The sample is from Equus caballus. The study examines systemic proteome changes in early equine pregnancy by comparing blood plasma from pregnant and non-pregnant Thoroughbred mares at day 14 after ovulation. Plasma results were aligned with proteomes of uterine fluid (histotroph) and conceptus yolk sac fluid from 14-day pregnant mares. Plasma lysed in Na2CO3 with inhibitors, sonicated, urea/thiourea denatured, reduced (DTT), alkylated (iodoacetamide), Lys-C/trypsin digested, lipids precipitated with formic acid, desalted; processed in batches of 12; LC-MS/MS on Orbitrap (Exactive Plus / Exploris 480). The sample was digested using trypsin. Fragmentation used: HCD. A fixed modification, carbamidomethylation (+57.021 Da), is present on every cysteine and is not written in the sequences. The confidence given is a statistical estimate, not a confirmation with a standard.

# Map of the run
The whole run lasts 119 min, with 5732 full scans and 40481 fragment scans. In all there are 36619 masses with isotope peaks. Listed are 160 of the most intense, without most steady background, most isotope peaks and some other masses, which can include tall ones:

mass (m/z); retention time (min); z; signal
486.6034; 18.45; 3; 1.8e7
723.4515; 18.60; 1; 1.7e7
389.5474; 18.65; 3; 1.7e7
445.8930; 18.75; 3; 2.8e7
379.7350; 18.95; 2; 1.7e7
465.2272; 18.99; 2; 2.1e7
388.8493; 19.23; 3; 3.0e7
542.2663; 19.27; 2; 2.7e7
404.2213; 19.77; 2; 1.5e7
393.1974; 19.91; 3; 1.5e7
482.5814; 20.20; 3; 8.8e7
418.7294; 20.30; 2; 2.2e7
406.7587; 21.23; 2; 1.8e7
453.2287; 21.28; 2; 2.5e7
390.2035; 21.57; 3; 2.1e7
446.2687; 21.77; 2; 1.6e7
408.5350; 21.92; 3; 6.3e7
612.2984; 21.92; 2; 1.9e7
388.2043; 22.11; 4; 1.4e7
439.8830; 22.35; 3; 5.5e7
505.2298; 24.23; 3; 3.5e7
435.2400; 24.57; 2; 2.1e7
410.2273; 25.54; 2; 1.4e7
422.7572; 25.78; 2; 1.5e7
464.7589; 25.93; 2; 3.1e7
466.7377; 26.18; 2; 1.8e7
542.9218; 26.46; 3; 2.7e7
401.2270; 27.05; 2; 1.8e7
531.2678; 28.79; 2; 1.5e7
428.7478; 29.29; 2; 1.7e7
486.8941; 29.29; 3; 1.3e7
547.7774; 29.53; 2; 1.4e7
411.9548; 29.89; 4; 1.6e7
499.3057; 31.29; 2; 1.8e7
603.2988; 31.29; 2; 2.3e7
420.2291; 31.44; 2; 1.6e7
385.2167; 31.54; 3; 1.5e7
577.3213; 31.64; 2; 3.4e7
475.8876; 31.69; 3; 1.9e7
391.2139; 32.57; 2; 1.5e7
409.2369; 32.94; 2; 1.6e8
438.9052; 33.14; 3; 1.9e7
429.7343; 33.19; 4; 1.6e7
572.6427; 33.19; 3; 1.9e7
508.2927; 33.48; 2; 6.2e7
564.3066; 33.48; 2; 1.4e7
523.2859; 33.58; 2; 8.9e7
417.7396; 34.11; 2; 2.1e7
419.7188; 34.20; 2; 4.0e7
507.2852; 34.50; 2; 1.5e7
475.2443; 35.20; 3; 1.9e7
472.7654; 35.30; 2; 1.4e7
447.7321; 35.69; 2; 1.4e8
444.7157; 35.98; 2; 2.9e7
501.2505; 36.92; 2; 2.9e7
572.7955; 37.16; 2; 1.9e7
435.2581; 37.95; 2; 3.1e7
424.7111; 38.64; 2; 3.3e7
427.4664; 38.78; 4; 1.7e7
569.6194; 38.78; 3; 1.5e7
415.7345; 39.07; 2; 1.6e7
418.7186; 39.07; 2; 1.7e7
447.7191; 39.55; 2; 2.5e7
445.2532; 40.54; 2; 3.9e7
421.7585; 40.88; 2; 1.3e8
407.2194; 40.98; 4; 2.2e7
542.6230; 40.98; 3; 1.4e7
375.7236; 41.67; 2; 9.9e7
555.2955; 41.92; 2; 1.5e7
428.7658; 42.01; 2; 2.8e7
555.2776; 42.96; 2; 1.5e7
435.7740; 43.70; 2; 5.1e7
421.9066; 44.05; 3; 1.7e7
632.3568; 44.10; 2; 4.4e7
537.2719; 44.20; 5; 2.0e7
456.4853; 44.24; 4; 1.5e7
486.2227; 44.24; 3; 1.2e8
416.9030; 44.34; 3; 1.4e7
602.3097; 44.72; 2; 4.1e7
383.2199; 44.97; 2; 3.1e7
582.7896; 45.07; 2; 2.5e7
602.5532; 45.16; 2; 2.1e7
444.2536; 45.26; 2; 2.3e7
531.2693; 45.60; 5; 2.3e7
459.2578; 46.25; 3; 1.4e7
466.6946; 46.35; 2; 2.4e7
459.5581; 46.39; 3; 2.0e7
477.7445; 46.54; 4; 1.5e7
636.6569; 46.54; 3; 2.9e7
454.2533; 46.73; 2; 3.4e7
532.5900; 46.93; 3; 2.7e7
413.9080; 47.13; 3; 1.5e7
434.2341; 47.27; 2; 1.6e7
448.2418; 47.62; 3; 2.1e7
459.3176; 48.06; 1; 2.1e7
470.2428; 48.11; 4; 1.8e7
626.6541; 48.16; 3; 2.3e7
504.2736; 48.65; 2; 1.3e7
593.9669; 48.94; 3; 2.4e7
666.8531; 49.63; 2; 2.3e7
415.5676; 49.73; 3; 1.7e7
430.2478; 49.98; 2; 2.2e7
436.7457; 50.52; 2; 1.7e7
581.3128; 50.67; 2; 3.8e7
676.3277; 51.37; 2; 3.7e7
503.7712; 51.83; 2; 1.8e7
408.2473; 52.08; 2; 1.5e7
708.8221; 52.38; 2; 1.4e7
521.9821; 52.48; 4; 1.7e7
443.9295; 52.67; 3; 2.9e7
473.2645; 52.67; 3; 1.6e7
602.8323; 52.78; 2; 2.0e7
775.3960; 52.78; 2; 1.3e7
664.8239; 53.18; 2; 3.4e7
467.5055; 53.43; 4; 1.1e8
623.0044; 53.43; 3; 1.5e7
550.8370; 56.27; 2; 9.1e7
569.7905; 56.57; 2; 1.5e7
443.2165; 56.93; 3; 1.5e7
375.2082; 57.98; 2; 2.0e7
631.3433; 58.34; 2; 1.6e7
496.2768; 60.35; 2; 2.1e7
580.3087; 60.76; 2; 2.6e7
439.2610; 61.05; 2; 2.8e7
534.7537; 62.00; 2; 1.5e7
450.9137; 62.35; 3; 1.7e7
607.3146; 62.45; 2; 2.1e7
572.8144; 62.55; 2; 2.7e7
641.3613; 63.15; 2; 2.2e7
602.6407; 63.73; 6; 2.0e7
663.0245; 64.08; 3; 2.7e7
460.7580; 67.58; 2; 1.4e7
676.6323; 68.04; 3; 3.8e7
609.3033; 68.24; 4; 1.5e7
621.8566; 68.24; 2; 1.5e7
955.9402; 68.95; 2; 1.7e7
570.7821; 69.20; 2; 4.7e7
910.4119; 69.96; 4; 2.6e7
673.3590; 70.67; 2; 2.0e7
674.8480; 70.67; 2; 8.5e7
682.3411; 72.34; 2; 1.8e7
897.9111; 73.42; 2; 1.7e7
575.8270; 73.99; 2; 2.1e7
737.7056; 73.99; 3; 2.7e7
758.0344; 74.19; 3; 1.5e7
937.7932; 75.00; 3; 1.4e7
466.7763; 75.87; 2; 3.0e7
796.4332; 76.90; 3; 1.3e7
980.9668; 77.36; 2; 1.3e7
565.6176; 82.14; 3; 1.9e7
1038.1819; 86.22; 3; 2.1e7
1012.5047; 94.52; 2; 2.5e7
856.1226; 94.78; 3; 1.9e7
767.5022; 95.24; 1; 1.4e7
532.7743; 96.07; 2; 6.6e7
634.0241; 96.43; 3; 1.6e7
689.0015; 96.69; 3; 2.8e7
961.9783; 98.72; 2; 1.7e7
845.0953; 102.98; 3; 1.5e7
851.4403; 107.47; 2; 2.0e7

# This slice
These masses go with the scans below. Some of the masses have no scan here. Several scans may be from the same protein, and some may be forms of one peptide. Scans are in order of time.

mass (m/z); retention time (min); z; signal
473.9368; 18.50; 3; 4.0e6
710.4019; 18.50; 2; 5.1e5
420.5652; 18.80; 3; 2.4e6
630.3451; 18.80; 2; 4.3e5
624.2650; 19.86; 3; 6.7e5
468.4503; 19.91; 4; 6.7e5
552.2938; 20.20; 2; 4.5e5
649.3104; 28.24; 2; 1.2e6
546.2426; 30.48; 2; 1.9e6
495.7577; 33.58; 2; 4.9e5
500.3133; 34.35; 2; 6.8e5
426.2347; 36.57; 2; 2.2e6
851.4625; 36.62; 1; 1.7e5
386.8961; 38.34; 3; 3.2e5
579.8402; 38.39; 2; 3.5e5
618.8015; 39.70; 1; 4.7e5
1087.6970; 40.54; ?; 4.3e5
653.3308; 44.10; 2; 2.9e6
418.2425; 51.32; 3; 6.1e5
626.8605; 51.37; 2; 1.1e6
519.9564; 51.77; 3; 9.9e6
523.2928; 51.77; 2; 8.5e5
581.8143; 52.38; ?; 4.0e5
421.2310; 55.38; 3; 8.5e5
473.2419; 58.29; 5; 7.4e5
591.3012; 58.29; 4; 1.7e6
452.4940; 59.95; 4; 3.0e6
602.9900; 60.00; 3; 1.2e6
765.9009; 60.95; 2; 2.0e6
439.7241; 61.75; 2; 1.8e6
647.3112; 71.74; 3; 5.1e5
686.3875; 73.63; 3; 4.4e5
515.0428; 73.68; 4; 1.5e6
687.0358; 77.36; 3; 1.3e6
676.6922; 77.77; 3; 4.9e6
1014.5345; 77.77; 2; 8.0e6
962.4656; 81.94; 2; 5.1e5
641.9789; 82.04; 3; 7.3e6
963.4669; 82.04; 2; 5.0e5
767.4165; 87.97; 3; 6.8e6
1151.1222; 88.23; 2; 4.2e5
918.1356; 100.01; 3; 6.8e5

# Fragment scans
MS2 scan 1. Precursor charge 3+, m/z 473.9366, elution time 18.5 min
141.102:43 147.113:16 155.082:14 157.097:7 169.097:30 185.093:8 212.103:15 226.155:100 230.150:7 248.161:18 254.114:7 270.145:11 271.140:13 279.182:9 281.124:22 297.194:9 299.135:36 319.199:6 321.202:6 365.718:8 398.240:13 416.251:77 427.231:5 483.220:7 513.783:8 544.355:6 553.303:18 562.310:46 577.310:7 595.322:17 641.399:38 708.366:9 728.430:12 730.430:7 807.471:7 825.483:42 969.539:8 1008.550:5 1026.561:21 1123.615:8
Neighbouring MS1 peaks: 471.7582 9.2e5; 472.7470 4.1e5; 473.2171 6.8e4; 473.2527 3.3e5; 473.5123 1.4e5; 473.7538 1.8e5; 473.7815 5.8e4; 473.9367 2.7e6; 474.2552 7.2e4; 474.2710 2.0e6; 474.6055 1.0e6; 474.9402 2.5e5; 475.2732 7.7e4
Matched peaks:
  147.113 y1+
  248.161 y2+
  319.199 y3+
  416.251 y4+
  641.399 y6+
  321.202 y6++
  728.430 y7+
  825.483 y8+
  969.539 y10+
  1026.561 y11+
  513.783 y11++
  1123.615 y12+
  562.310 y12++
  169.097 b2+
  297.194 b3+
  595.322 b7+
  230.150 y2-H2O+
  398.240 y4-H2O+
  807.471 y8-H2O+
  1008.550 y11-H2O+
  553.303 y12-H2O++
  279.182 b3-H2O+
  577.310 b7-H2O+
  141.102 a2+
  155.082 int PG
  157.097 int SP-CO
  185.093 int SP
  212.103 int PGG
  226.155 int PK
  270.145 int PAT
  299.135 int PGGS
  483.220 int PGGSPS
Hits:
* APKPGGSPSPKPATK	near certain
Source protein: Adenylyl cyclase-associated protein (A0A9L0R5P4)

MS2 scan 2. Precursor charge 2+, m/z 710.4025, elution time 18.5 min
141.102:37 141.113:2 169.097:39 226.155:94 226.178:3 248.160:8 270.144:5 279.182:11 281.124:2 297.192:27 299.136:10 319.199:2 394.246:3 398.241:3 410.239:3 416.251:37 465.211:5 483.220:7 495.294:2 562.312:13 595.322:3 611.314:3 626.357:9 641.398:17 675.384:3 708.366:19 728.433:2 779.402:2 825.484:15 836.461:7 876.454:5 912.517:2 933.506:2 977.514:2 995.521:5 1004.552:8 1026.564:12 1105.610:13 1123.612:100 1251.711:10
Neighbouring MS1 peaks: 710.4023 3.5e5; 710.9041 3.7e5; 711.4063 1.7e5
Same neutral mass as scan 1, at another charge and at about the same time. Shared peaks include that scan's y3+, y4+, y6+, y7+, y8+, y11+, y12+ and y12++.
Matched peaks:
  248.160 y2+
  319.199 y3+
  416.251 y4+
  641.398 y6+
  728.433 y7+
  825.484 y8+
  912.517 y9+
  1026.564 y11+
  1123.612 y12+
  562.312 y12++
  1251.711 y13+
  626.357 y13++
  169.097 b2+
  297.192 b3+
  394.246 b4+
  595.322 b7+
  779.402 b9+
  876.454 b10+
  1004.552 b11+
  398.241 y4-H2O+
  1105.610 y12-H2O+
  279.182 b3-H2O+
  141.102 a2+
  226.155 int PK
  270.144 int PAT
  299.136 int PGGS
  410.239 int PSPK
  483.220 int PGGSPS
  495.294 int PKPAT
Hits:
* APKPGGSPSPKPATK	near certain
Source protein: Adenylyl cyclase-associated protein (A0A9L0R5P4)

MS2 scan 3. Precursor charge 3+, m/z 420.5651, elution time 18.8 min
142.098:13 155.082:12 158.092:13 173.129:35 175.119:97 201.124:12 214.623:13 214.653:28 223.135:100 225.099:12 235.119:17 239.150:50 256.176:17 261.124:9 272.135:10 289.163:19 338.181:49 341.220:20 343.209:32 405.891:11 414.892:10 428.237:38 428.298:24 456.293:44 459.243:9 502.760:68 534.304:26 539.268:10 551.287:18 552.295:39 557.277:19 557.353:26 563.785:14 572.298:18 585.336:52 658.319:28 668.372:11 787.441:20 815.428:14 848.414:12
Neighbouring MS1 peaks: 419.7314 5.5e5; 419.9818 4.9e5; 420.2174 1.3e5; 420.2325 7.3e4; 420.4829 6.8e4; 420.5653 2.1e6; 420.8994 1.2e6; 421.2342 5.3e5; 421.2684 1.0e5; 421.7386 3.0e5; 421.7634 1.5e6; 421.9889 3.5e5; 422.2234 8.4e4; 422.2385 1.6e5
Matched peaks:
  175.119 y1+
  223.135 y3++
  338.181 y5++
  459.243 y7++
  502.760 y8++
  256.176 b2+
  343.209 b3+
  456.293 b4+
  585.336 b5+
  815.428 b7+
  158.092 y1-NH3+
  428.237 y3-NH3+
  214.623 y3-NH3++
  557.277 y4-NH3+
  572.298 y9-NH3++
  239.150 b2-NH3+
  668.372 b6-H2O+
  428.298 a4+
  414.892 prec-NH3+++
  173.129 int SL-CO
  201.124 int SL
Hits:
* VRSLETENRR	near certain
Source protein: Keratin 18 (KRT18, A0A9L0QY80) (or a close relative)

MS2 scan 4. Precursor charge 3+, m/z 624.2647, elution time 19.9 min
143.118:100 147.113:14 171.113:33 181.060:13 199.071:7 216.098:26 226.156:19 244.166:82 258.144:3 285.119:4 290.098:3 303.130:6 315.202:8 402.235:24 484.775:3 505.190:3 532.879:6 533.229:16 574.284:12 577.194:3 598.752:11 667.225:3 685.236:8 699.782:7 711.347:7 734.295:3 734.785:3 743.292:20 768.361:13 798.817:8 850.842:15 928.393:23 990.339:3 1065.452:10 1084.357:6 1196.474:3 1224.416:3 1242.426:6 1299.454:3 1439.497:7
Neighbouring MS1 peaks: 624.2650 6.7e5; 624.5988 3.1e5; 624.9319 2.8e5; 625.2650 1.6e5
Matched peaks:
  147.113 y1+
  244.166 y2+
  315.202 y3+
  402.235 y4+
  574.284 y6+
  711.347 y7+
  768.361 y8+
  928.393 y9+
  1065.452 y10+
  533.229 y10++
  598.752 y11++
  699.782 y13++
  743.292 y14++
  850.842 y16++
  171.113 b2+
  258.144 b3+
  226.156 y2-H2O+
  734.295 y14-H2O++
  734.785 y14-NH3++
  798.817 y15-NH3++
  143.118 a2+
  216.098 int SQ
  285.119 int SQS-H2O
  290.098 int SSD
  303.130 int SQS
Hits:
* AVSQSSDMHCGHGDSAPK	near certain
Source protein: Adenylyl cyclase-associated protein (A0A9L0R5P4)

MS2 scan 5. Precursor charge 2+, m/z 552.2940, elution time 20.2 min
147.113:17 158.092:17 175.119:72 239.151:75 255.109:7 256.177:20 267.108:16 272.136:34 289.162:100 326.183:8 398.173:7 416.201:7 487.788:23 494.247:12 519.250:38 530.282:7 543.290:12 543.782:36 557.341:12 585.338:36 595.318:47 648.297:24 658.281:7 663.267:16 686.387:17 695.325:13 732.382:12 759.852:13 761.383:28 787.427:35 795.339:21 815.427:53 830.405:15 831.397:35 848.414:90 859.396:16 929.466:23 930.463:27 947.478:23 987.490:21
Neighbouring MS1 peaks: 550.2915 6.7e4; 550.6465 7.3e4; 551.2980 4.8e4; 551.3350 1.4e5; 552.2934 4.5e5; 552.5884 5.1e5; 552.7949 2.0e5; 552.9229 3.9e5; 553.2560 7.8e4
Compared with scan 3, this peptide measures about 156.10 Da lighter. Recurring here: that scan's b2+, b5+, b7+ and y1+.
Matched peaks:
  175.119 y1+
  289.162 y2+
  519.250 y4+
  648.297 y5+
  761.383 y6+
  848.414 y7+
  256.177 b2+
  585.338 b5+
  686.387 b6+
  815.427 b7+
  929.466 b8+
  158.092 y1-NH3+
  272.136 y2-NH3+
  830.405 y7-H2O+
  831.397 y7-NH3+
  416.201 y7-NH3++
  987.490 y8-NH3+
  494.247 y8-NH3++
  239.151 b2-NH3+
  326.183 b3-NH3+
  557.341 a5+
  787.427 a7+
  543.290 prec-H2O++
  543.782 prec-NH3++
  930.463 b8+ 13C
Hits:
* VRSLETENR	near certain
Source protein: Keratin 18 (KRT18, A0A9L0QY80) (or a close relative)

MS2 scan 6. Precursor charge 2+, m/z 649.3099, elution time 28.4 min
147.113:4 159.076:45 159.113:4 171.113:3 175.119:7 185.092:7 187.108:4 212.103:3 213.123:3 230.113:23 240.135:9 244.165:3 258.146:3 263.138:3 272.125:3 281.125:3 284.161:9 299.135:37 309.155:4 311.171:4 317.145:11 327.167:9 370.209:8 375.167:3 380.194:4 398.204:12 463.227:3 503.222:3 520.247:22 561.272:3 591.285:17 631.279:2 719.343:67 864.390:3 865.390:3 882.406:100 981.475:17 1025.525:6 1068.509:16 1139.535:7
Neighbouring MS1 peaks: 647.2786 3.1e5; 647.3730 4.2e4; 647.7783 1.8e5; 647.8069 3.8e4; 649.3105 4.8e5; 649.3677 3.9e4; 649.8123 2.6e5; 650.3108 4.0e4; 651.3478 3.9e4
Matched peaks:
  175.119 y1+
  463.227 y5+
  520.247 y6+
  591.285 y7+
  719.343 y9+
  882.406 y10+
  981.475 y11+
  1068.509 y12+
  1139.535 y13+
  159.076 b2+
  230.113 b3+
  317.145 b4+
  503.222 y6-NH3+
  631.279 y8-NH3+
  864.390 y10-H2O+
  212.103 b3-H2O+
  299.135 b4-H2O+
  398.204 b5-H2O+
  561.272 b6-H2O+
  159.113 int SV-CO
  187.108 int SV
  240.135 int ASV-H2O
  258.146 int ASV
  263.138 int VY
  865.390 y10-H2O+ 13C
Hits:
* SAASVYAGAGGSGSR	near certain
Source protein: Keratin 18 (KRT18, A0A9L0QY80) (or a close relative)

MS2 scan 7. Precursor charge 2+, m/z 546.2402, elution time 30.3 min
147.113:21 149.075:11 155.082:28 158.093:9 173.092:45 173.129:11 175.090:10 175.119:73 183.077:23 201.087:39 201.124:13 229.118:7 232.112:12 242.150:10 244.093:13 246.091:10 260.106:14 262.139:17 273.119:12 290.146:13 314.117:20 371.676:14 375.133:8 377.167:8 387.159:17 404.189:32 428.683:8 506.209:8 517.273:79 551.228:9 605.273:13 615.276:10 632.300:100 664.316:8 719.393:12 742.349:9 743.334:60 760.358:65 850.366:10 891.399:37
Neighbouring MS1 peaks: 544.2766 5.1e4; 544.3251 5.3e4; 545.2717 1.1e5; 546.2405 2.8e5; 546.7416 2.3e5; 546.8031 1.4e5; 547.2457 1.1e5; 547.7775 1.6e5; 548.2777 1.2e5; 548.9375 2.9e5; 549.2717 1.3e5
Matched peaks:
  175.119 y1+
  290.146 y2+
  404.189 y3+
  517.273 y4+
  632.300 y5+
  760.358 y6+
  891.399 y7+
  201.087 b2+
  158.093 y1-NH3+
  273.119 y2-NH3+
  387.159 y3-NH3+
  615.276 y5-NH3+
  742.349 y6-H2O+
  743.334 y6-NH3+
  371.676 y6-H2O++
  183.077 b2-H2O+
  314.117 b3-H2O+
  173.092 a2+
  201.124 int DL-CO
  229.118 int DL
  232.112 int MQ-CO
  244.093 int QD
  260.106 int MQ
  375.133 int MQD
Hits:
* EAMQDLNDR	very likely
Source protein: Keratin 18 (KRT18, A0A9L0QY80) (or a close relative)

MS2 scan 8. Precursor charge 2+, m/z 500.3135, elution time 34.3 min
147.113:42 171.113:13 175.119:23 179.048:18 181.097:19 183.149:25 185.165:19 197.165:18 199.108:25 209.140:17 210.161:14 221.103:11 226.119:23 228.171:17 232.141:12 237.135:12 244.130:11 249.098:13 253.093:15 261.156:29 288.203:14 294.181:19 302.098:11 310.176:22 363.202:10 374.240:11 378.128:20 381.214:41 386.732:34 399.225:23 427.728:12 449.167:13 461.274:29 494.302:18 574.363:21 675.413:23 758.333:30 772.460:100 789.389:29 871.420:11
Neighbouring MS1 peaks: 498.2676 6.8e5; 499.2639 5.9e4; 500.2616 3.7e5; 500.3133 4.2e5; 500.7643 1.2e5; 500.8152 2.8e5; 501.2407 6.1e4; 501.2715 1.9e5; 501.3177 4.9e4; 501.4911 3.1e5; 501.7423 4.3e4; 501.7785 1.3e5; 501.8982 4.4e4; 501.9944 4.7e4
Matched peaks:
  147.113 y1+
  261.156 y2+
  374.240 y3+
  461.274 y4+
  574.363 y5+
  675.413 y6+
  772.460 y7+
  386.732 y7++
  228.171 b2+
  244.130 y2-NH3+
  210.161 b2-H2O+
  399.225 int PTIS
Hits:
* KVPTISINK	near certain
Source protein: Adenylyl cyclase-associated protein (A0A9L0R5P4)

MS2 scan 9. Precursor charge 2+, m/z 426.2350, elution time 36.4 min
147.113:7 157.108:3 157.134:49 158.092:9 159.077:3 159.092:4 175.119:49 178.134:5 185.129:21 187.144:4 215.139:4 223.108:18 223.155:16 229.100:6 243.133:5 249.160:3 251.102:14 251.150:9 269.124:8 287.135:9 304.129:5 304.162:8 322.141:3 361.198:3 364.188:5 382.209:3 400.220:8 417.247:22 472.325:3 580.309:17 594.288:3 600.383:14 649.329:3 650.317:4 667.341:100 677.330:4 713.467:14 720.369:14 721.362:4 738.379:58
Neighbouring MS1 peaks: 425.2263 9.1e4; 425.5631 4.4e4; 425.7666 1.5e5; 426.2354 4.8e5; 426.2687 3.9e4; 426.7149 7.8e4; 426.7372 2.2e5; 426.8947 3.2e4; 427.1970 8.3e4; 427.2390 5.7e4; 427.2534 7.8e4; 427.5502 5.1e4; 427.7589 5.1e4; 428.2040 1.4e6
Matched peaks:
  175.119 y1+
  304.162 y2+
  417.247 y3+
  580.309 y4+
  667.341 y5+
  738.379 y6+
  185.129 b2+
  157.108 y1-H2O+
  158.092 y1-NH3+
  287.135 y2-NH3+
  400.220 y3-NH3+
  649.329 y5-H2O+
  650.317 y5-NH3+
  720.369 y6-H2O+
  157.134 a2+
  159.077 int AS
  215.139 int LE-CO
  223.108 int SY-CO
  243.133 int LE
  251.102 int SY
  304.129 int ASY-H2O
  322.141 int ASY
  364.188 int SYL
Hits:
* LASYLER	near certain
Source protein: Keratin 18 (KRT18, A0A9L0QY80) (or a close relative)

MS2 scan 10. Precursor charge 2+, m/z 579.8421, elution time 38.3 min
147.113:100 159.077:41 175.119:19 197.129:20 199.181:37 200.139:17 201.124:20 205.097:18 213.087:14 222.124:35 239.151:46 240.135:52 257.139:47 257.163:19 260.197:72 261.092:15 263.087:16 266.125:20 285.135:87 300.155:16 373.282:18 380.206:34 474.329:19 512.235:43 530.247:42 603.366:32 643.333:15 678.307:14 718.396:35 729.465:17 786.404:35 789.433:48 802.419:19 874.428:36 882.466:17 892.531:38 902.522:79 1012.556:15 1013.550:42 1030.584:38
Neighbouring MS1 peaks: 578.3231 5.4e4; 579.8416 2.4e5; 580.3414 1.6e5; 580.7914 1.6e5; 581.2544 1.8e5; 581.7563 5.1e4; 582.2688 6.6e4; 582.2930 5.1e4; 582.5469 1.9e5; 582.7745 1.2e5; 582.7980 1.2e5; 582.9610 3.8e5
Matched peaks:
  147.113 y1+
  260.197 y2+
  373.282 y3+
  474.329 y4+
  603.366 y5+
  718.396 y6+
  789.433 y7+
  902.522 y8+
  1030.584 y9+
  257.163 b2+
  786.404 b7+
  1012.556 b9+
  1013.550 y9-NH3+
  239.151 b2-H2O+
  240.135 b2-NH3+
  882.466 b8-NH3+
  300.155 int LAD
Hits:
* KQLADETLLK	near certain
Source protein: Lamin-B1 (LMNB1, F6UCU8)

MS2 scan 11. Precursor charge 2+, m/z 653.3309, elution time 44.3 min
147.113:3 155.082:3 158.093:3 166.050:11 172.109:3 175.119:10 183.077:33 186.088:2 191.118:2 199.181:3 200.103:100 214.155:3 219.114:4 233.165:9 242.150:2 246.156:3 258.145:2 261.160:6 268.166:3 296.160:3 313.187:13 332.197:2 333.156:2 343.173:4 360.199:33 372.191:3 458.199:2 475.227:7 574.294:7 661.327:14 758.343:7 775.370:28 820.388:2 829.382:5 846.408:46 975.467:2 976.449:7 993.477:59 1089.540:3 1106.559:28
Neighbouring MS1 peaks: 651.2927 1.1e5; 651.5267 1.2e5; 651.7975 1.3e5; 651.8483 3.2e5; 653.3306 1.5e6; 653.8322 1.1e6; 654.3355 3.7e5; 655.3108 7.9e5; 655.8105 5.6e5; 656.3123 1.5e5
Matched peaks:
  175.119 y1+
  246.156 y2+
  360.199 y3+
  475.227 y4+
  574.294 y5+
  661.327 y6+
  775.370 y7+
  846.408 y8+
  993.477 y9+
  1106.559 y10+
  200.103 b2+
  313.187 b3+
  158.093 y1-NH3+
  343.173 y3-NH3+
  458.199 y4-NH3+
  758.343 y7-NH3+
  829.382 y8-NH3+
  975.467 y9-H2O+
  976.449 y9-NH3+
  1089.540 y10-NH3+
  183.077 b2-NH3+
  296.160 b3-NH3+
  172.109 a2+
  186.088 int AN
  191.118 int FA-CO
  214.155 int QI-CO
  219.114 int FA
  233.165 int IF-CO
  242.150 int QI
  261.160 int IF
  332.197 int IFA
  333.156 int FAN
  372.191 int ANSV
Hits:
* AQIFANSVDNAR	near certain
Source protein: Keratin 18 (KRT18, A0A9L0QY80) (or a close relative)

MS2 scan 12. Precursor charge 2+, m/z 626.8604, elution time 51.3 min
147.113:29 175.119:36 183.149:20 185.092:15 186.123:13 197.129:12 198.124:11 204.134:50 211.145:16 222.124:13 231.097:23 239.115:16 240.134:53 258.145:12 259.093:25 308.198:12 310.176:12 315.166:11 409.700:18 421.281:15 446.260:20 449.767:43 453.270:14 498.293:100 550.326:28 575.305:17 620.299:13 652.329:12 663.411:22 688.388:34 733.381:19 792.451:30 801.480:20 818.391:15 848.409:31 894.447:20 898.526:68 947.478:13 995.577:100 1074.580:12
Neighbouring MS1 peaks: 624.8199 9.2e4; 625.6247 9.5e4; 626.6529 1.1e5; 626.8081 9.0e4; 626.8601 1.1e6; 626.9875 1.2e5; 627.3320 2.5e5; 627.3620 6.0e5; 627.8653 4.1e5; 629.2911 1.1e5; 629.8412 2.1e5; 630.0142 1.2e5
Matched peaks:
  147.113 y1+
  204.134 y2+
  446.260 y4+
  575.305 y5+
  688.388 y6+
  801.480 y7+
  898.526 y8+
  449.767 y8++
  995.577 y9+
  498.293 y9++
  258.145 b2+
  186.123 y2-H2O+
  315.166 y3-H2O+
  240.134 b2-H2O+
  183.149 int PL-CO
  211.145 int PL
  308.198 int PPL
  421.281 int PPLL
  453.270 int PLLE
  550.326 int PPLLE
  663.411 int PPLLEL
Hits:
* KEPPLLELEGK	near certain
Source protein: Adenylyl cyclase-associated protein (A0A9L0R5P4)

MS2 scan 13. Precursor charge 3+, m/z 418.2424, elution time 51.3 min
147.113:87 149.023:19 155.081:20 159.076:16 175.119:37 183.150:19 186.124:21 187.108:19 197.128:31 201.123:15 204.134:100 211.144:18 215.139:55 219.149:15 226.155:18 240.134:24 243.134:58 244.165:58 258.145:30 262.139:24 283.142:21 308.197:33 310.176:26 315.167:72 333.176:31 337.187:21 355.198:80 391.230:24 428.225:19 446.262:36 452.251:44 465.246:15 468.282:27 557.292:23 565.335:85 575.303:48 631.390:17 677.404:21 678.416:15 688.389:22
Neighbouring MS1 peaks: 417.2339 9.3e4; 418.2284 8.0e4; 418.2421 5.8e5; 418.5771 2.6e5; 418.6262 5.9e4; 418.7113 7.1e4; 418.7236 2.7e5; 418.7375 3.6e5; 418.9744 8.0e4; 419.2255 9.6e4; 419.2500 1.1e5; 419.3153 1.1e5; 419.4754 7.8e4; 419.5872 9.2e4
Same neutral mass as scan 12, in a different charge state and at about the same time. The peaks in common include that scan's b2+, y1+, y2+, y4+, y5+ and y6+.
Matched peaks:
  147.113 y1+
  204.134 y2+
  333.176 y3+
  446.262 y4+
  575.303 y5+
  688.389 y6+
  258.145 b2+
  355.198 b3+
  452.251 b4+
  565.335 b5+
  678.416 b6+
  186.124 y2-H2O+
  187.108 y2-NH3+
  315.167 y3-H2O+
  557.292 y5-H2O+
  240.134 b2-H2O+
  337.187 b3-H2O+
  183.150 int PL-CO
  211.144 int PL
  215.139 int LE-CO
  243.134 int LE
  308.197 int PPL
Hits:
* KEPPLLELEGK	near certain
Source protein: Adenylyl cyclase-associated protein (A0A9L0R5P4)

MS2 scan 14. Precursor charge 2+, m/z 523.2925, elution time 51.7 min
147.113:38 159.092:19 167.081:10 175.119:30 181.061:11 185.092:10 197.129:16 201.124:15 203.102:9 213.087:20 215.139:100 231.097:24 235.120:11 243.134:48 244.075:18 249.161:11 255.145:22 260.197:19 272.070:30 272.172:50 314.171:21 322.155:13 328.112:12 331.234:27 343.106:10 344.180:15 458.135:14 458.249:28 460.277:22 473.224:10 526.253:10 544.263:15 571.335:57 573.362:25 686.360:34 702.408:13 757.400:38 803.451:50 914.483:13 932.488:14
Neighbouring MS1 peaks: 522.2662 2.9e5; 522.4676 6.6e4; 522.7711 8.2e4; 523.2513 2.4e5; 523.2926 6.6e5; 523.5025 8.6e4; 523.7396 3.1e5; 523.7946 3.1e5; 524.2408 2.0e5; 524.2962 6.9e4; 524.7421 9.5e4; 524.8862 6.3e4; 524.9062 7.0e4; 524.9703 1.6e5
Matched peaks:
  147.113 y1+
  260.197 y2+
  331.234 y3+
  460.277 y4+
  573.362 y5+
  702.408 y6+
  803.451 y7+
  932.488 y8+
  243.134 b2+
  344.180 b3+
  473.224 b4+
  914.483 y8-H2O+
  215.139 a2+
  203.102 int ET-CO
  213.087 int ET-H2O
  231.097 int ET
  314.171 int IEA
Hits:
* LETEIEALK	near certain
Source protein: Keratin 18 (KRT18, A0A9L0QY80) (or a close relative)

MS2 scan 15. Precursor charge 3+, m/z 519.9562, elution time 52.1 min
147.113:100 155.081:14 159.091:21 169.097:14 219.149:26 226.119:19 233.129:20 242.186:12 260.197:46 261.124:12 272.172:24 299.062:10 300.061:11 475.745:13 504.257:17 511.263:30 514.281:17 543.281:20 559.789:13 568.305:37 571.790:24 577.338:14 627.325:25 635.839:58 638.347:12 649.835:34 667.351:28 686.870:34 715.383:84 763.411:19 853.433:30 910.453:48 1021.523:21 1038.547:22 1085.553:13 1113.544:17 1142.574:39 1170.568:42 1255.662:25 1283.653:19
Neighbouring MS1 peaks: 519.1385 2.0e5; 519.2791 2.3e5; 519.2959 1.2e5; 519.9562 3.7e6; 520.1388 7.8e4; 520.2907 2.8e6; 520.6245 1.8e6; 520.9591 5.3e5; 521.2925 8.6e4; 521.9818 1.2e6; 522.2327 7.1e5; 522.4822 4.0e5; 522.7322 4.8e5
Matched peaks:
  147.113 y1+
  260.197 y2+
  577.338 y5+
  763.411 y6+
  638.347 y10++
  686.870 y11++
  715.383 y12++
  1038.547 b9+
  568.305 b10++
  649.835 b11++
  242.186 y2-H2O+
  169.097 b2-NH3+
  1021.523 b9-NH3+
  511.263 b9-NH3++
  559.789 b10-NH3++
  514.281 prec-NH3+++
  155.081 int GP
  226.119 int PQ
  233.129 int PY-CO
  261.124 int PY
  159.091 imm W
Hits:
* KGPQIRDWGPYLK	near certain
Source protein: Keratin 18 (KRT18, A0A9L0QY80) (or a close relative)

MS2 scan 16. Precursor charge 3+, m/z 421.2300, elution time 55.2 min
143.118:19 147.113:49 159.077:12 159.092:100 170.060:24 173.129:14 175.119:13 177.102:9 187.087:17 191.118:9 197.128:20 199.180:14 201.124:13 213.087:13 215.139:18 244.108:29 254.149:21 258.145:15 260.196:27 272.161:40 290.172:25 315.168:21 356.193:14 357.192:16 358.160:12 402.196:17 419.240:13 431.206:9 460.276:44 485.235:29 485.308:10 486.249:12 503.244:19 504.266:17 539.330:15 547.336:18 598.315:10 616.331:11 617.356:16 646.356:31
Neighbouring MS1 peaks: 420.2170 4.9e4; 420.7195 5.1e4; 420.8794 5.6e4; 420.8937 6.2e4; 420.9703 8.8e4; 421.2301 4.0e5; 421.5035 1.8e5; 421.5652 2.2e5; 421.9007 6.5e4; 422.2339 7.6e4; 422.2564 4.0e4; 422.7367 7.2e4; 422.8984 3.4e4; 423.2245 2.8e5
Matched peaks:
  147.113 y1+
  260.196 y2+
  504.266 y4+
  617.356 y5+
  258.145 b5++
Hits:
* KSLEGELEDLK with an M+1 precursor	near certain
Source protein: Lamin-B1 (LMNB1, F6UCU8)

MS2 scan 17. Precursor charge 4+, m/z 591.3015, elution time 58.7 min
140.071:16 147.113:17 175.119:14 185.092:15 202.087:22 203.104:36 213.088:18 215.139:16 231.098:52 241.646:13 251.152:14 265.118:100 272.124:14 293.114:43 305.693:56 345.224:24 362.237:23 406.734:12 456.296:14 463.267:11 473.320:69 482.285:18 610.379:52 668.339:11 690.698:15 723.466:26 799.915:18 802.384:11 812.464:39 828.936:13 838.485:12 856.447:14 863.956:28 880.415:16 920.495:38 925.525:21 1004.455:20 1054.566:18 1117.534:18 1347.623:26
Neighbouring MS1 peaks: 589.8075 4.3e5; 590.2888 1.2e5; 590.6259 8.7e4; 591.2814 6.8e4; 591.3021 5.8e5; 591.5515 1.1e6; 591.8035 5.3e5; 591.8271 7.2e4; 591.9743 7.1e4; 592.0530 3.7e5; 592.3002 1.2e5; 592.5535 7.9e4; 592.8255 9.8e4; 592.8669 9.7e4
Matched peaks:
  147.113 y1+
  473.320 y4+
  610.379 y5+
  305.693 y5++
  723.466 y6+
  362.237 y6++
  838.485 y7+
  925.525 y8+
  463.267 y8++
  1054.566 y9+
  863.956 y15++
  920.495 y16++
  690.698 y18+++
  293.114 b2+
  456.296 y4-NH3+
  265.118 a2+
  203.104 int ET-CO
  213.088 int ET-H2O
  231.098 int ET
  251.152 int IH
Hits:
* YETELAMRQSVESDIHGLRK	near certain
Source protein: Keratin 18 (KRT18, A0A9L0QY80) (or a close relative)

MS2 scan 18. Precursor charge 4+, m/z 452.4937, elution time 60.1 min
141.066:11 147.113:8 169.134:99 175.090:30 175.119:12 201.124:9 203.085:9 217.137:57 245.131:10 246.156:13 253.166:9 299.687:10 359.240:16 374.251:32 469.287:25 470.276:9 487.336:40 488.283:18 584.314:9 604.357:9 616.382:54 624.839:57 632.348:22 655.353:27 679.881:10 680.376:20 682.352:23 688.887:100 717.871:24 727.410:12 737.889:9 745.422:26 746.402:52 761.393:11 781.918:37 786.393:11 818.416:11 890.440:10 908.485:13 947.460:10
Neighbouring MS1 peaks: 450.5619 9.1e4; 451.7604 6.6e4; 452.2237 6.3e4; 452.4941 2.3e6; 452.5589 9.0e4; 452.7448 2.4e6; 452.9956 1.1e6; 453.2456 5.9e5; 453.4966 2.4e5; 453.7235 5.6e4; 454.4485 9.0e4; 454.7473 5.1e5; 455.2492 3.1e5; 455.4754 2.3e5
Matched peaks:
  147.113 y1+
  374.251 y3+
  487.336 y4+
  616.382 y5+
  745.422 y6+
  908.485 y7+
  632.348 y10++
  688.887 y11++
  746.402 y12++
  781.918 y13++
  245.131 b2+
  299.687 y5-H2O++
  727.410 y6-H2O+
  679.881 y11-H2O++
  680.376 y11-NH3++
  737.889 y12-NH3++
  217.137 a2+
  175.090 int MA-CO
  203.085 int MA
  469.287 int IRAQ
  470.276 int ELAR
Hits:
* IMADIRAQYEELARK	near certain
Source protein: Keratin 18 (KRT18, A0A9L0QY80) (or a close relative)

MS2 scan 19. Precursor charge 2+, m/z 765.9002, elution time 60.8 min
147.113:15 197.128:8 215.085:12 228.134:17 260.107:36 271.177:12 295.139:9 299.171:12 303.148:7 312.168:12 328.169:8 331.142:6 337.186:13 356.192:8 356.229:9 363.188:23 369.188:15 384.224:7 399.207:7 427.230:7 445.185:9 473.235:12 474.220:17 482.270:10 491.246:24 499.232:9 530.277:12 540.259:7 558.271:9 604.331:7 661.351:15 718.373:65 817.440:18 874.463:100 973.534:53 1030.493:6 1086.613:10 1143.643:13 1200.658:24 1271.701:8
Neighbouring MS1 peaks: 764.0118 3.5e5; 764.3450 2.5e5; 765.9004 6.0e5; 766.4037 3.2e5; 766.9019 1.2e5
Matched peaks:
  147.113 y1+
  363.188 y3+
  491.246 y4+
  604.331 y5+
  661.351 y6+
  718.373 y7+
  817.440 y8+
  874.463 y9+
  973.534 y10+
  1086.613 y11+
  1143.643 y12+
  1200.658 y13+
  1271.701 y14+
  260.107 b3+
  331.142 b4+
  445.185 b6+
  558.271 b7+
  473.235 y4-H2O+
  474.220 y4-NH3+
  540.259 b7-H2O+
  303.148 a4+
  530.277 a7+
  228.134 int GGL
  299.171 int GIQ
  356.192 int GGIQ
Hits:
* AGMAGGLVGVGGIQSEK	near certain
Source protein: Keratin 18 (KRT18, A0A9L0QY80) (or a close relative)

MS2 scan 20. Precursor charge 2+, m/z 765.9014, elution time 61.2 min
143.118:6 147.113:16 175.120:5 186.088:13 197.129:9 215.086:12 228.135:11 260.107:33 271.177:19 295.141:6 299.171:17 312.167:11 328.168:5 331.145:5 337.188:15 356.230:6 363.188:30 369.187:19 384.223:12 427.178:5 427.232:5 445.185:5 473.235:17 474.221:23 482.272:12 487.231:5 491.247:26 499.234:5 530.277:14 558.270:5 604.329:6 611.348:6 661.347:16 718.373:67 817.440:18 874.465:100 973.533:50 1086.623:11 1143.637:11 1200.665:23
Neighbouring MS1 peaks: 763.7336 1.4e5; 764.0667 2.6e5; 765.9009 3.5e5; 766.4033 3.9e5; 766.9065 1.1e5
The same precursor as scan 19 and at about the same time. Recurring here: that scan's y6+, y7+, y8+, y9+, y10+, y11+, y12+ and y13+.
Matched peaks:
  147.113 y1+
  363.188 y3+
  491.247 y4+
  604.329 y5+
  661.347 y6+
  718.373 y7+
  817.440 y8+
  874.465 y9+
  973.533 y10+
  1086.623 y11+
  1143.637 y12+
  1200.665 y13+
  260.107 b3+
  331.145 b4+
  445.185 b6+
  558.270 b7+
  473.235 y4-H2O+
  474.221 y4-NH3+
  427.178 b6-H2O+
  530.277 a7+
  186.088 int AGG
  228.135 int GGL
  299.171 int GIQ
Hits:
* AGMAGGLVGVGGIQSEK	near certain
Source protein: Keratin 18 (KRT18, A0A9L0QY80) (or a close relative)

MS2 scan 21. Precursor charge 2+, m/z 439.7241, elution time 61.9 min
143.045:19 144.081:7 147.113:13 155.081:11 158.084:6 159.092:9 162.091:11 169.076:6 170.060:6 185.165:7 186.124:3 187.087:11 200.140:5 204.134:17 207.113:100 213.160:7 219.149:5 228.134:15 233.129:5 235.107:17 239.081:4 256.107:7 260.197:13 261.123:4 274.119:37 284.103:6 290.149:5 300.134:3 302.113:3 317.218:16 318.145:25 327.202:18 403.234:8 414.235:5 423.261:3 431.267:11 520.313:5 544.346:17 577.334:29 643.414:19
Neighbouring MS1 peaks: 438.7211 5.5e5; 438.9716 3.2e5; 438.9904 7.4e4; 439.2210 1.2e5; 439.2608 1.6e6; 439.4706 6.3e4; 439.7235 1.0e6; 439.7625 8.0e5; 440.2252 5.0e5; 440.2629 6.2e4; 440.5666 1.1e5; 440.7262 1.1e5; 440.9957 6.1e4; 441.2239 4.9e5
Compared with scan 15, this peptide measures about 679.41 Da lighter. Shared peaks include scan 15's y1+, y2+ and y5+.
Matched peaks:
  147.113 y1+
  260.197 y2+
  423.261 y3+
  520.313 y4+
  577.334 y5+
  302.113 b2+
  284.103 b2-H2O+
  274.119 a2+
  318.145 int GPY
  159.092 imm W
Hits:
* DWGPYLK	near certain
Source protein: Keratin 18 (KRT18, A0A9L0QY80) (or a close relative)

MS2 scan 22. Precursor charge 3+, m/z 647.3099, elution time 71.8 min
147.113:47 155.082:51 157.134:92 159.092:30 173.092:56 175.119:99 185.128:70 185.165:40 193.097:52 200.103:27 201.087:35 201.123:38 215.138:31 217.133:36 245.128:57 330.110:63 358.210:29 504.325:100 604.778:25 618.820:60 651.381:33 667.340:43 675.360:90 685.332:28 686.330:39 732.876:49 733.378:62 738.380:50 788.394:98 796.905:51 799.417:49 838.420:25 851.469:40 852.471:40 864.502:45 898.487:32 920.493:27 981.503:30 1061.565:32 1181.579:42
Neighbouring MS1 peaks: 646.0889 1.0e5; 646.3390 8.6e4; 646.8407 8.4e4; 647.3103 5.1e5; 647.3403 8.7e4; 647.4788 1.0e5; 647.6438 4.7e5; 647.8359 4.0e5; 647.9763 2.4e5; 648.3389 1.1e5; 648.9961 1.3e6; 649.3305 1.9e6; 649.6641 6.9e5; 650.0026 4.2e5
Compared with scan 9, this peptide measures about 1088.45 Da heavier. The peaks in common include that scan's y1+, y5+ and y6+.
Matched peaks:
  175.119 y1+
  667.340 y5+
  738.380 y6+
  851.469 y7+
  618.820 y10++
  675.360 y11++
  732.876 y12++
  796.905 y13++
  201.087 b2+
  788.394 y13-NH3++
  330.110 b3-H2O+
  173.092 a2+
  733.378 y12++ 13C
  852.471 y7+ 13C
Hits:
* EAM[Oxidation]QDLNDRLASYLER	near certain
Source protein: Keratin 18 (KRT18, A0A9L0QY80) (or a close relative)

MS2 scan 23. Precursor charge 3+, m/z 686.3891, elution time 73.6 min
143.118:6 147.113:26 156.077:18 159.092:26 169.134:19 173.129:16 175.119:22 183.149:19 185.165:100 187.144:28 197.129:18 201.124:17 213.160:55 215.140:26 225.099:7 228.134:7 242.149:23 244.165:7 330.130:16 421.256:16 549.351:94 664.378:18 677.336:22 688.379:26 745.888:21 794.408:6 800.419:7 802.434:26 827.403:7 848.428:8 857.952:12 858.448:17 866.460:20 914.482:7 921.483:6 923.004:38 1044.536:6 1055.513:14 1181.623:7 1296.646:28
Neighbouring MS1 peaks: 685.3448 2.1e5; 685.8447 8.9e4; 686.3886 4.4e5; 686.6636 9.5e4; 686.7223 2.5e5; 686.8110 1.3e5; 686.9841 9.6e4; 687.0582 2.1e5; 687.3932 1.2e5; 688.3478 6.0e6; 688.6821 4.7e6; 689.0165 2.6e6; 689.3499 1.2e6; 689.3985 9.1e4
Matched peaks:
  147.113 y1+
  549.351 y4+
  664.378 y5+
  921.483 y8+
  688.379 y12++
  745.888 y13++
  802.434 y14++
  866.460 y15++
  923.004 y16++
  213.160 b2+
  857.952 y15-NH3++
  914.482 y16-NH3++
  185.165 a2+
  242.149 int LQ
  858.448 y15-NH3++ 13C
Hits:
* IVLQIDNARLAADDFRVK	near certain
Source protein: Keratin 18 (KRT18, A0A9L0QY80) (or a close relative)

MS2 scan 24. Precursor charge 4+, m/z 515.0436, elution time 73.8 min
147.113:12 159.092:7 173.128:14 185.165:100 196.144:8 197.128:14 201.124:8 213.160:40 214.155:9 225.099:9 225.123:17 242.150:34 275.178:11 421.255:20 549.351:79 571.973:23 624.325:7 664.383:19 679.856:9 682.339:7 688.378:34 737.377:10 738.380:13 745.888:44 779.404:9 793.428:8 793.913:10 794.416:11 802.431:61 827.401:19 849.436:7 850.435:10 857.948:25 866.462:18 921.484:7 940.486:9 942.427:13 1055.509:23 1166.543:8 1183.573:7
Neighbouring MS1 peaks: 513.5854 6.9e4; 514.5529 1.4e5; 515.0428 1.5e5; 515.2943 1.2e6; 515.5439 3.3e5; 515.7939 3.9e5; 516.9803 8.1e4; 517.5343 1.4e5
Same neutral mass as scan 23, at another charge and at about the same time. Recurring here: scan 23's y1+, y4+, y5+, y8+, y12++, y13++, y14++ and y15++.
Matched peaks:
  147.113 y1+
  549.351 y4+
  275.178 y4++
  664.383 y5+
  779.404 y6+
  850.435 y7+
  921.484 y8+
  688.378 y12++
  745.888 y13++
  802.431 y14++
  866.462 y15++
  213.160 b2+
  679.856 y12-NH3++
  737.377 y13-NH3++
  793.428 y14-H2O++
  793.913 y14-NH3++
  857.948 y15-NH3++
  185.165 a2+
  214.155 int LQ-CO
  242.150 int LQ
  794.416 y14-NH3++ 13C
Hits:
* IVLQIDNARLAADDFRVK	near certain
Source protein: Keratin 18 (KRT18, A0A9L0QY80) (or a close relative)

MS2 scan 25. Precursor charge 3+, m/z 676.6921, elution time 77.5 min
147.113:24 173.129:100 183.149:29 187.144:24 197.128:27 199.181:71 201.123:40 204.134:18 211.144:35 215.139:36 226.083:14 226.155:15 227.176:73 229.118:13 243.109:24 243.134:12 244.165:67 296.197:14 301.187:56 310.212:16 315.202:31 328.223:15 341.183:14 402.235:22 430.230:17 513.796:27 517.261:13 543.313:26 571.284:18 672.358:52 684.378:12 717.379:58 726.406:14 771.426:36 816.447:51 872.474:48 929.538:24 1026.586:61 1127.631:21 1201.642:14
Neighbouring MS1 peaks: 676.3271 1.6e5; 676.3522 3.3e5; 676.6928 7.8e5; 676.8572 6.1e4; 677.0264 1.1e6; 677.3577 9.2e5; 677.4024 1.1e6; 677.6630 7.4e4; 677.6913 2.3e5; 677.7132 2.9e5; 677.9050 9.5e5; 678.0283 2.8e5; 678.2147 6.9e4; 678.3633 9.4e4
Matched peaks:
  147.113 y1+
  244.165 y2+
  315.202 y3+
  430.230 y4+
  543.313 y5+
  672.358 y6+
  771.426 y7+
  872.474 y8+
  201.123 b2+
  571.284 b5+
  226.155 y2-H2O+
  173.129 a2+
  301.187 a3+
  187.144 int IT-CO
  197.128 int IT-H2O
  215.139 int IT
  229.118 int VE
  243.109 int QN
  243.134 int EL
Hits:
* SLQNQITNSGLTVELDAPK	near certain
Source protein: Keratin 18 (KRT18, A0A9L0QY80) (or a close relative)
Likely also present: ILTPLVSLDTPGK (2+), giving y2+ 204.134, b2+ 227.176, b3+ 328.223, y4+ 402.235, y5+ 517.261, y7+ 717.379, y8+ 816.447, y10+ 1026.586, y11+ 1127.631

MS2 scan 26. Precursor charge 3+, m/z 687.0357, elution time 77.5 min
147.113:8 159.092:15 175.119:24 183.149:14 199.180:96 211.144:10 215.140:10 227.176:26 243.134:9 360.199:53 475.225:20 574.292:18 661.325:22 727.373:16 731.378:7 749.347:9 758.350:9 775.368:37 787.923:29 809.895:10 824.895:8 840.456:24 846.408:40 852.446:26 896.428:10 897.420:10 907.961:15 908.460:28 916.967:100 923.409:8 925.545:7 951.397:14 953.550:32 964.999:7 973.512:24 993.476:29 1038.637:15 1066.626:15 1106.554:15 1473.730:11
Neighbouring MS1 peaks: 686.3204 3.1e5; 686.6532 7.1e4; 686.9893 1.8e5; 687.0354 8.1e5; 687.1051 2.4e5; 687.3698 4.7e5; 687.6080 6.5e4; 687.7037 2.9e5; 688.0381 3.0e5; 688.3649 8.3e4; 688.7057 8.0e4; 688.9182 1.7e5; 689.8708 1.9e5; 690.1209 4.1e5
Compared with scan 11, this peptide measures about 753.44 Da heavier. Recurring here: scan 11's y3+, y4+, y5+, y6+, y7+, y8+, y9+ and y10+. Shifted by that mass: scan 11's b2+ to 953.550 (b8+ here), b3+ to 1066.626 (b9+ here).
Matched peaks:
  175.119 y1+
  360.199 y3+
  475.225 y4+
  574.292 y5+
  661.325 y6+
  775.368 y7+
  846.408 y8+
  993.476 y9+
  1106.554 y10+
  731.378 y13++
  787.923 y14++
  852.446 y15++
  916.967 y16++
  973.512 y17++
  227.176 b2+
  953.550 b8+
  1066.626 b9+
  758.350 y7-NH3+
  907.961 y16-H2O++
  908.460 y16-NH3++
  964.999 y17-NH3++
  199.180 a2+
  925.545 a8+
  1038.637 a9+
  215.140 int IE-CO
  243.134 int IE
Hits:
* IIEELRAQIFANSVDNAR	near certain
Source protein: Keratin 18 (KRT18, A0A9L0QY80) (or a close relative)

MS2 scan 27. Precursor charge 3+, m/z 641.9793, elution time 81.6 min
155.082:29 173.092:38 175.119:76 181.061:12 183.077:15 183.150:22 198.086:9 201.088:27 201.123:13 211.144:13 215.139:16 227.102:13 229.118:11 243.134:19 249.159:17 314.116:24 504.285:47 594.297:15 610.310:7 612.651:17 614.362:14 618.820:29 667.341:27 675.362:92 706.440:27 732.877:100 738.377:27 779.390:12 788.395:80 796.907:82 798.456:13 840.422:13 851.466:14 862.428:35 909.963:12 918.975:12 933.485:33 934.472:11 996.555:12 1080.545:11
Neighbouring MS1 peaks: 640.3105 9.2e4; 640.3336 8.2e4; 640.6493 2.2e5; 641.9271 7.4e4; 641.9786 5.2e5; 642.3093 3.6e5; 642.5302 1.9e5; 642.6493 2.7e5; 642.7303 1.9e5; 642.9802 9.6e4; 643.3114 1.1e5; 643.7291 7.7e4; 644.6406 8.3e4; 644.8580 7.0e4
Relative to scan 22, the neutral mass is about 15.99 Da lighter. Recurring here: that scan's y1+, y5+, y6+, y7+, y10++, y11++, y12++ and y13++.
Matched peaks:
  175.119 y1+
  667.341 y5+
  738.377 y6+
  851.466 y7+
  504.285 y8++
  618.820 y10++
  675.362 y11++
  732.877 y12++
  796.907 y13++
  862.428 y14++
  201.088 b2+
  610.310 y10-NH3++
  788.395 y13-NH3++
  183.077 b2-H2O+
  314.116 b3-H2O+
  173.092 a2+
  201.123 int DL-CO
  215.139 int LE-CO
  229.118 int DL
  243.134 int LE
Hits:
* EAMQDLNDRLASYLER	near certain
Source protein: Keratin 18 (KRT18, A0A9L0QY80) (or a close relative)

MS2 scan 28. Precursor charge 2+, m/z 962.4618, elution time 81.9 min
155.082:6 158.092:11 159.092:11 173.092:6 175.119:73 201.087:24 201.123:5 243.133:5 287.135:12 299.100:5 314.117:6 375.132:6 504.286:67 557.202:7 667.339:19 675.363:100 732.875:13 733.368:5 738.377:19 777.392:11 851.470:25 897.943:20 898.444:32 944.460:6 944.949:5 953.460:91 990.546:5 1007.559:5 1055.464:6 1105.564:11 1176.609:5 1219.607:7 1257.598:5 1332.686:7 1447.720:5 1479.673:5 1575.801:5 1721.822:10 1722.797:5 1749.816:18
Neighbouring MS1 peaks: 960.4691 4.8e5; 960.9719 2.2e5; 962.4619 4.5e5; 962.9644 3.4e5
The same neutral mass as scan 27, at another charge and at about the same time. The peaks in common include scan 27's b2+, y1+, y5+, y6+, y7+, y8++, y11++ and y12++.
Matched peaks:
  175.119 y1+
  667.339 y5+
  738.377 y6+
  851.470 y7+
  1007.559 y8+
  504.286 y8++
  675.363 y11++
  732.875 y12++
  897.943 y15++
  201.087 b2+
  1257.598 b11+
  1749.816 b15+
  158.092 y1-NH3+
  287.135 y2-NH3+
  990.546 y8-NH3+
  1105.564 y9-NH3+
  1219.607 y10-NH3+
  1332.686 y11-NH3+
  1447.720 y12-NH3+
  314.117 b3-H2O+
  557.202 b5-H2O+
  1055.464 b9-H2O+
  173.092 a2+
  1721.822 a15+
  953.460 prec-H2O++
  243.133 int LE
  375.132 int MQD
  898.444 y15++ 13C
Hits:
* EAMQDLNDRLASYLER	near certain
Source protein: Keratin 18 (KRT18, A0A9L0QY80) (or a close relative)

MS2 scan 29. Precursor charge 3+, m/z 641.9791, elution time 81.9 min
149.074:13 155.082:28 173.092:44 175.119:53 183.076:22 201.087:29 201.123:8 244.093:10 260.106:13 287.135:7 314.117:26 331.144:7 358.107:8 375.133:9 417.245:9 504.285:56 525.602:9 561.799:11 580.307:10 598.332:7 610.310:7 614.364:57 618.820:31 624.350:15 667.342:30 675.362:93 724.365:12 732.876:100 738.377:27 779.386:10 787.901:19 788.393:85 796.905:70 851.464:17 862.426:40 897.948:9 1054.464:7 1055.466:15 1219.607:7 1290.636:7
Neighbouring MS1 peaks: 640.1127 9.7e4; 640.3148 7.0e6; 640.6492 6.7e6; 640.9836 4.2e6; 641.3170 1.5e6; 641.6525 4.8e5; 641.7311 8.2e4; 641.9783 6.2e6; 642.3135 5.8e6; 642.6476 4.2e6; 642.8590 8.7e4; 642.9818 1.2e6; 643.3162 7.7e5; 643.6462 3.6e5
Same precursor as scan 27 and at about the same time. The peaks in common include scan 27's y6+, y7+, y8++, y10++, y11++, y12++, y13++ and y14++.
Matched peaks:
  175.119 y1+
  417.245 y3+
  580.307 y4+
  667.342 y5+
  738.377 y6+
  851.464 y7+
  504.285 y8++
  561.799 y9++
  618.820 y10++
  675.362 y11++
  732.876 y12++
  796.905 y13++
  862.426 y14++
  897.948 y15++
  201.087 b2+
  287.135 y2-NH3+
  1219.607 y10-NH3+
  610.310 y10-NH3++
  724.365 y12-NH3++
  787.901 y13-H2O++
  788.393 y13-NH3++
  183.076 b2-H2O+
  314.117 b3-H2O+
  1055.466 b9-H2O+
  173.092 a2+
  244.093 int QD
  260.106 int MQ
  331.144 int AMQ
  375.133 int MQD
Hits:
* EAMQDLNDRLASYLER	near certain
Source protein: Keratin 18 (KRT18, A0A9L0QY80) (or a close relative)

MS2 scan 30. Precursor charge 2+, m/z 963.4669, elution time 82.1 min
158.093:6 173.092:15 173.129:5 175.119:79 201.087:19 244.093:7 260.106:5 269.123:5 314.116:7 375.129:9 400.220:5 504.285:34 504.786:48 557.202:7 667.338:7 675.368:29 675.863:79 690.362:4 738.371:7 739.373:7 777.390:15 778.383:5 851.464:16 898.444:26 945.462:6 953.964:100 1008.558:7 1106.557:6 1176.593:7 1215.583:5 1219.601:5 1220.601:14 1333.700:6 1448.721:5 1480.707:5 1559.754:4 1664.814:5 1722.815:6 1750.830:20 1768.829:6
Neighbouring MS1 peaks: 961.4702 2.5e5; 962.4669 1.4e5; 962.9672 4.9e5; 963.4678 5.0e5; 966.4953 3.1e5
Matched peaks:
  175.119 y1+
  667.338 y5+
  738.371 y6+
  851.464 y7+
  504.285 y8++
  675.368 y11++
  201.087 b2+
  158.093 y1-NH3+
  400.220 y3-NH3+
  1219.601 y10-NH3+
  314.116 b3-H2O+
  557.202 b5-H2O+
  173.092 a2+
  953.964 prec-NH3++
  244.093 int QD
  260.106 int MQ
  504.786 y8++ 13C
  675.863 y11++ 13C
  739.373 y6+ 13C
  1220.601 y10-NH3+ 13C
Hits:
* EAMQDLNDRLASYLER with an M+2 precursor	very likely
Source protein: Keratin 18 (KRT18, A0A9L0QY80) (or a close relative)

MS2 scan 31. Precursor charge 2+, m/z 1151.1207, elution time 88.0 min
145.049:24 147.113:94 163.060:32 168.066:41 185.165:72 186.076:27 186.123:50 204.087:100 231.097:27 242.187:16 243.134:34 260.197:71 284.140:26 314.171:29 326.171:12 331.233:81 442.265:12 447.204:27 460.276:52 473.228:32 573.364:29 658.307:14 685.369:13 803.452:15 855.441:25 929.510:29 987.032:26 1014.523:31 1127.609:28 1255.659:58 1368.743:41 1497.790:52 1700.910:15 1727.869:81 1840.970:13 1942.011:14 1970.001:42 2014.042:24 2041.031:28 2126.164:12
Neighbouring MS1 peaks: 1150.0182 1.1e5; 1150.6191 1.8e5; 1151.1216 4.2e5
Matched peaks:
  147.113 y1+
  260.197 y2+
  331.233 y3+
  460.276 y4+
  573.364 y5+
  803.452 y7+
  929.510 y16++
  987.032 y17++
  658.307 b6+
  1014.523 b9+
  1127.609 b10+
  1255.659 b11+
  1368.743 b12+
  1497.790 b13+
  1727.869 b15+
  1840.970 b16+
  1970.001 b17+
  2041.031 b18+
  242.187 y2-H2O+
  442.265 y4-H2O+
  685.369 y6-NH3+
  855.441 b15-H2O++
  185.165 a2+
  1942.011 a17+
  231.097 int ET
  243.134 int LE
  314.171 int IEA
Hits:
* VIDDTNVTRLQLETEIEALK with an M+1 precursor	near certain
Source protein: Keratin 18 (KRT18, A0A9L0QY80) (or a close relative)

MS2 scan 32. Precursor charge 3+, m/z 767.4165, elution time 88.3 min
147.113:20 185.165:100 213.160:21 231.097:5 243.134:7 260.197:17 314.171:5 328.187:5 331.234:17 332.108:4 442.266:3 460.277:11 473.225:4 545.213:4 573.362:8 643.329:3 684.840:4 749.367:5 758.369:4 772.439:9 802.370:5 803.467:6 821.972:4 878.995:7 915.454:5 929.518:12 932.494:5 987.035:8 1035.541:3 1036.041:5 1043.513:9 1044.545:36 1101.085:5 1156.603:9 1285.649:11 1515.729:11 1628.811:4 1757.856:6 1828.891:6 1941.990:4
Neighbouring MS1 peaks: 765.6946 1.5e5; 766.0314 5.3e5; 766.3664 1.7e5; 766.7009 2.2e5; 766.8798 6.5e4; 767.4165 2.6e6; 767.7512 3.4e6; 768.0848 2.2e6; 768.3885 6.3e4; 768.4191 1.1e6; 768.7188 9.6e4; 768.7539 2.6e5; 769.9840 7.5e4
Compared with scan 14, the neutral mass is about 1254.66 Da heavier. Recurring here: scan 14's y1+, y2+, y3+, y4+, y5+ and y8+.
Matched peaks:
  147.113 y1+
  260.197 y2+
  331.234 y3+
  460.277 y4+
  573.362 y5+
  932.494 y8+
  772.439 y13++
  821.972 y14++
  878.995 y15++
  929.518 y16++
  987.035 y17++
  1044.545 y18++
  1101.085 y19++
  213.160 b2+
  328.187 b3+
  442.266 y4-H2O+
  1156.603 y10-NH3+
  1035.541 y18-H2O++
  1036.041 y18-NH3++
  185.165 a2+
  231.097 int ET
  243.134 int LE
  314.171 int IEA
  332.108 int DDT
  473.225 int LETE
Hits:
* VIDDTNVTRLQLETEIEALK	near certain
Source protein: Keratin 18 (KRT18, A0A9L0QY80) (or a close relative)

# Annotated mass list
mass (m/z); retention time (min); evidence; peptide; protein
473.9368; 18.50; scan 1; APKPGGSPSPKPATK; Adenylyl cyclase-associated protein (A0A9L0R5P4)
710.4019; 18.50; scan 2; APKPGGSPSPKPATK; Adenylyl cyclase-associated protein (A0A9L0R5P4)
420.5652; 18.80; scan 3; VRSLETENRR; KRT18 (or a close relative)
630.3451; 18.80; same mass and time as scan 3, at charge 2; VRSLETENRR; KRT18 (or a close relative)
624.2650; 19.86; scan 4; AVSQSSDMHCGHGDSAPK; Adenylyl cyclase-associated protein (A0A9L0R5P4)
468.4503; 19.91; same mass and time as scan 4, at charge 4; AVSQSSDMHCGHGDSAPK; Adenylyl cyclase-associated protein (A0A9L0R5P4)
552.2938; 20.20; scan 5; VRSLETENR; KRT18 (or a close relative)
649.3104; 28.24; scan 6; SAASVYAGAGGSGSR; KRT18 (or a close relative)
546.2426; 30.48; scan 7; EAMQDLNDR; KRT18 (or a close relative)
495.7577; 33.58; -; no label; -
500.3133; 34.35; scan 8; KVPTISINK; Adenylyl cyclase-associated protein (A0A9L0R5P4)
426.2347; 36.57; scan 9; LASYLER; KRT18 (or a close relative)
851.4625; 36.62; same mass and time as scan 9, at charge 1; LASYLER; KRT18 (or a close relative)
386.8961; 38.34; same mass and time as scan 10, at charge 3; KQLADETLLK; LMNB1
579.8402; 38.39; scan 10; KQLADETLLK; LMNB1
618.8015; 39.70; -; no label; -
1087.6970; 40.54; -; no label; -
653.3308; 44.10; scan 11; AQIFANSVDNAR; KRT18 (or a close relative)
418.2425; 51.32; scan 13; KEPPLLELEGK; Adenylyl cyclase-associated protein (A0A9L0R5P4)
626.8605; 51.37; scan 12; KEPPLLELEGK; Adenylyl cyclase-associated protein (A0A9L0R5P4)
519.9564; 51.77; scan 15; KGPQIRDWGPYLK; KRT18 (or a close relative)
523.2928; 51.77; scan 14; LETEIEALK; KRT18 (or a close relative)
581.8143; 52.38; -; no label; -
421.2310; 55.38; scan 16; KSLEGELEDLK with an M+1 precursor; LMNB1
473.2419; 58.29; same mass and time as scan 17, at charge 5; YETELAMRQSVESDIHGLRK; KRT18 (or a close relative)
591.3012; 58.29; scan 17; YETELAMRQSVESDIHGLRK; KRT18 (or a close relative)
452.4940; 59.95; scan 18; IMADIRAQYEELARK; KRT18 (or a close relative)
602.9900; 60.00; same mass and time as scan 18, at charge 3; IMADIRAQYEELARK; KRT18 (or a close relative)
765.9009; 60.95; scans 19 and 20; AGMAGGLVGVGGIQSEK; KRT18 (or a close relative)
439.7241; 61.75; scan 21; DWGPYLK; KRT18 (or a close relative)
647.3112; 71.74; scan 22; EAM[Oxidation]QDLNDRLASYLER; KRT18 (or a close relative)
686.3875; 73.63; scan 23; IVLQIDNARLAADDFRVK; KRT18 (or a close relative)
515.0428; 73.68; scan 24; IVLQIDNARLAADDFRVK; KRT18 (or a close relative)
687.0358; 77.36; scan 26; IIEELRAQIFANSVDNAR; KRT18 (or a close relative)
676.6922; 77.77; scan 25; SLQNQITNSGLTVELDAPK; KRT18 (or a close relative)
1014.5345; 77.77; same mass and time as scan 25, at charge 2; SLQNQITNSGLTVELDAPK; KRT18 (or a close relative)
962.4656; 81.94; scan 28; EAMQDLNDRLASYLER; KRT18 (or a close relative)
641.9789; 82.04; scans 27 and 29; EAMQDLNDRLASYLER; KRT18 (or a close relative)
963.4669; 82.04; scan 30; EAMQDLNDRLASYLER with an M+2 precursor; KRT18 (or a close relative)
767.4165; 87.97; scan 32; VIDDTNVTRLQLETEIEALK; KRT18 (or a close relative)
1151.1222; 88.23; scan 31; VIDDTNVTRLQLETEIEALK with an M+1 precursor; KRT18 (or a close relative)
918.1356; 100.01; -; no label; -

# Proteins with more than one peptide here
- Scans 1, 2, 4, 8, 12 and 13: 4 peptides of Adenylyl cyclase-associated protein (A0A9L0R5P4). These scans cover residues 37-54, 319-344 and 421-429 of its 492 residues.
- Scans 3, 5, 6, 7, 9, 11, 14, 15, 17, 18, 19, 20, 21, 22, 23, 24, 25, 26, 27, 28, 29, 30, 31 and 32: 17 peptides of Keratin 18 (KRT18, A0A9L0QY80). These scans cover residues 31-45, 73-115, 127-215, 231-249 and 256-270 of its 438 residues.
- Scans 10 and 16: 2 peptides of Lamin-B1 (LMNB1, F6UCU8). These scans cover residues 157-167 and 182-191 of its 586 residues.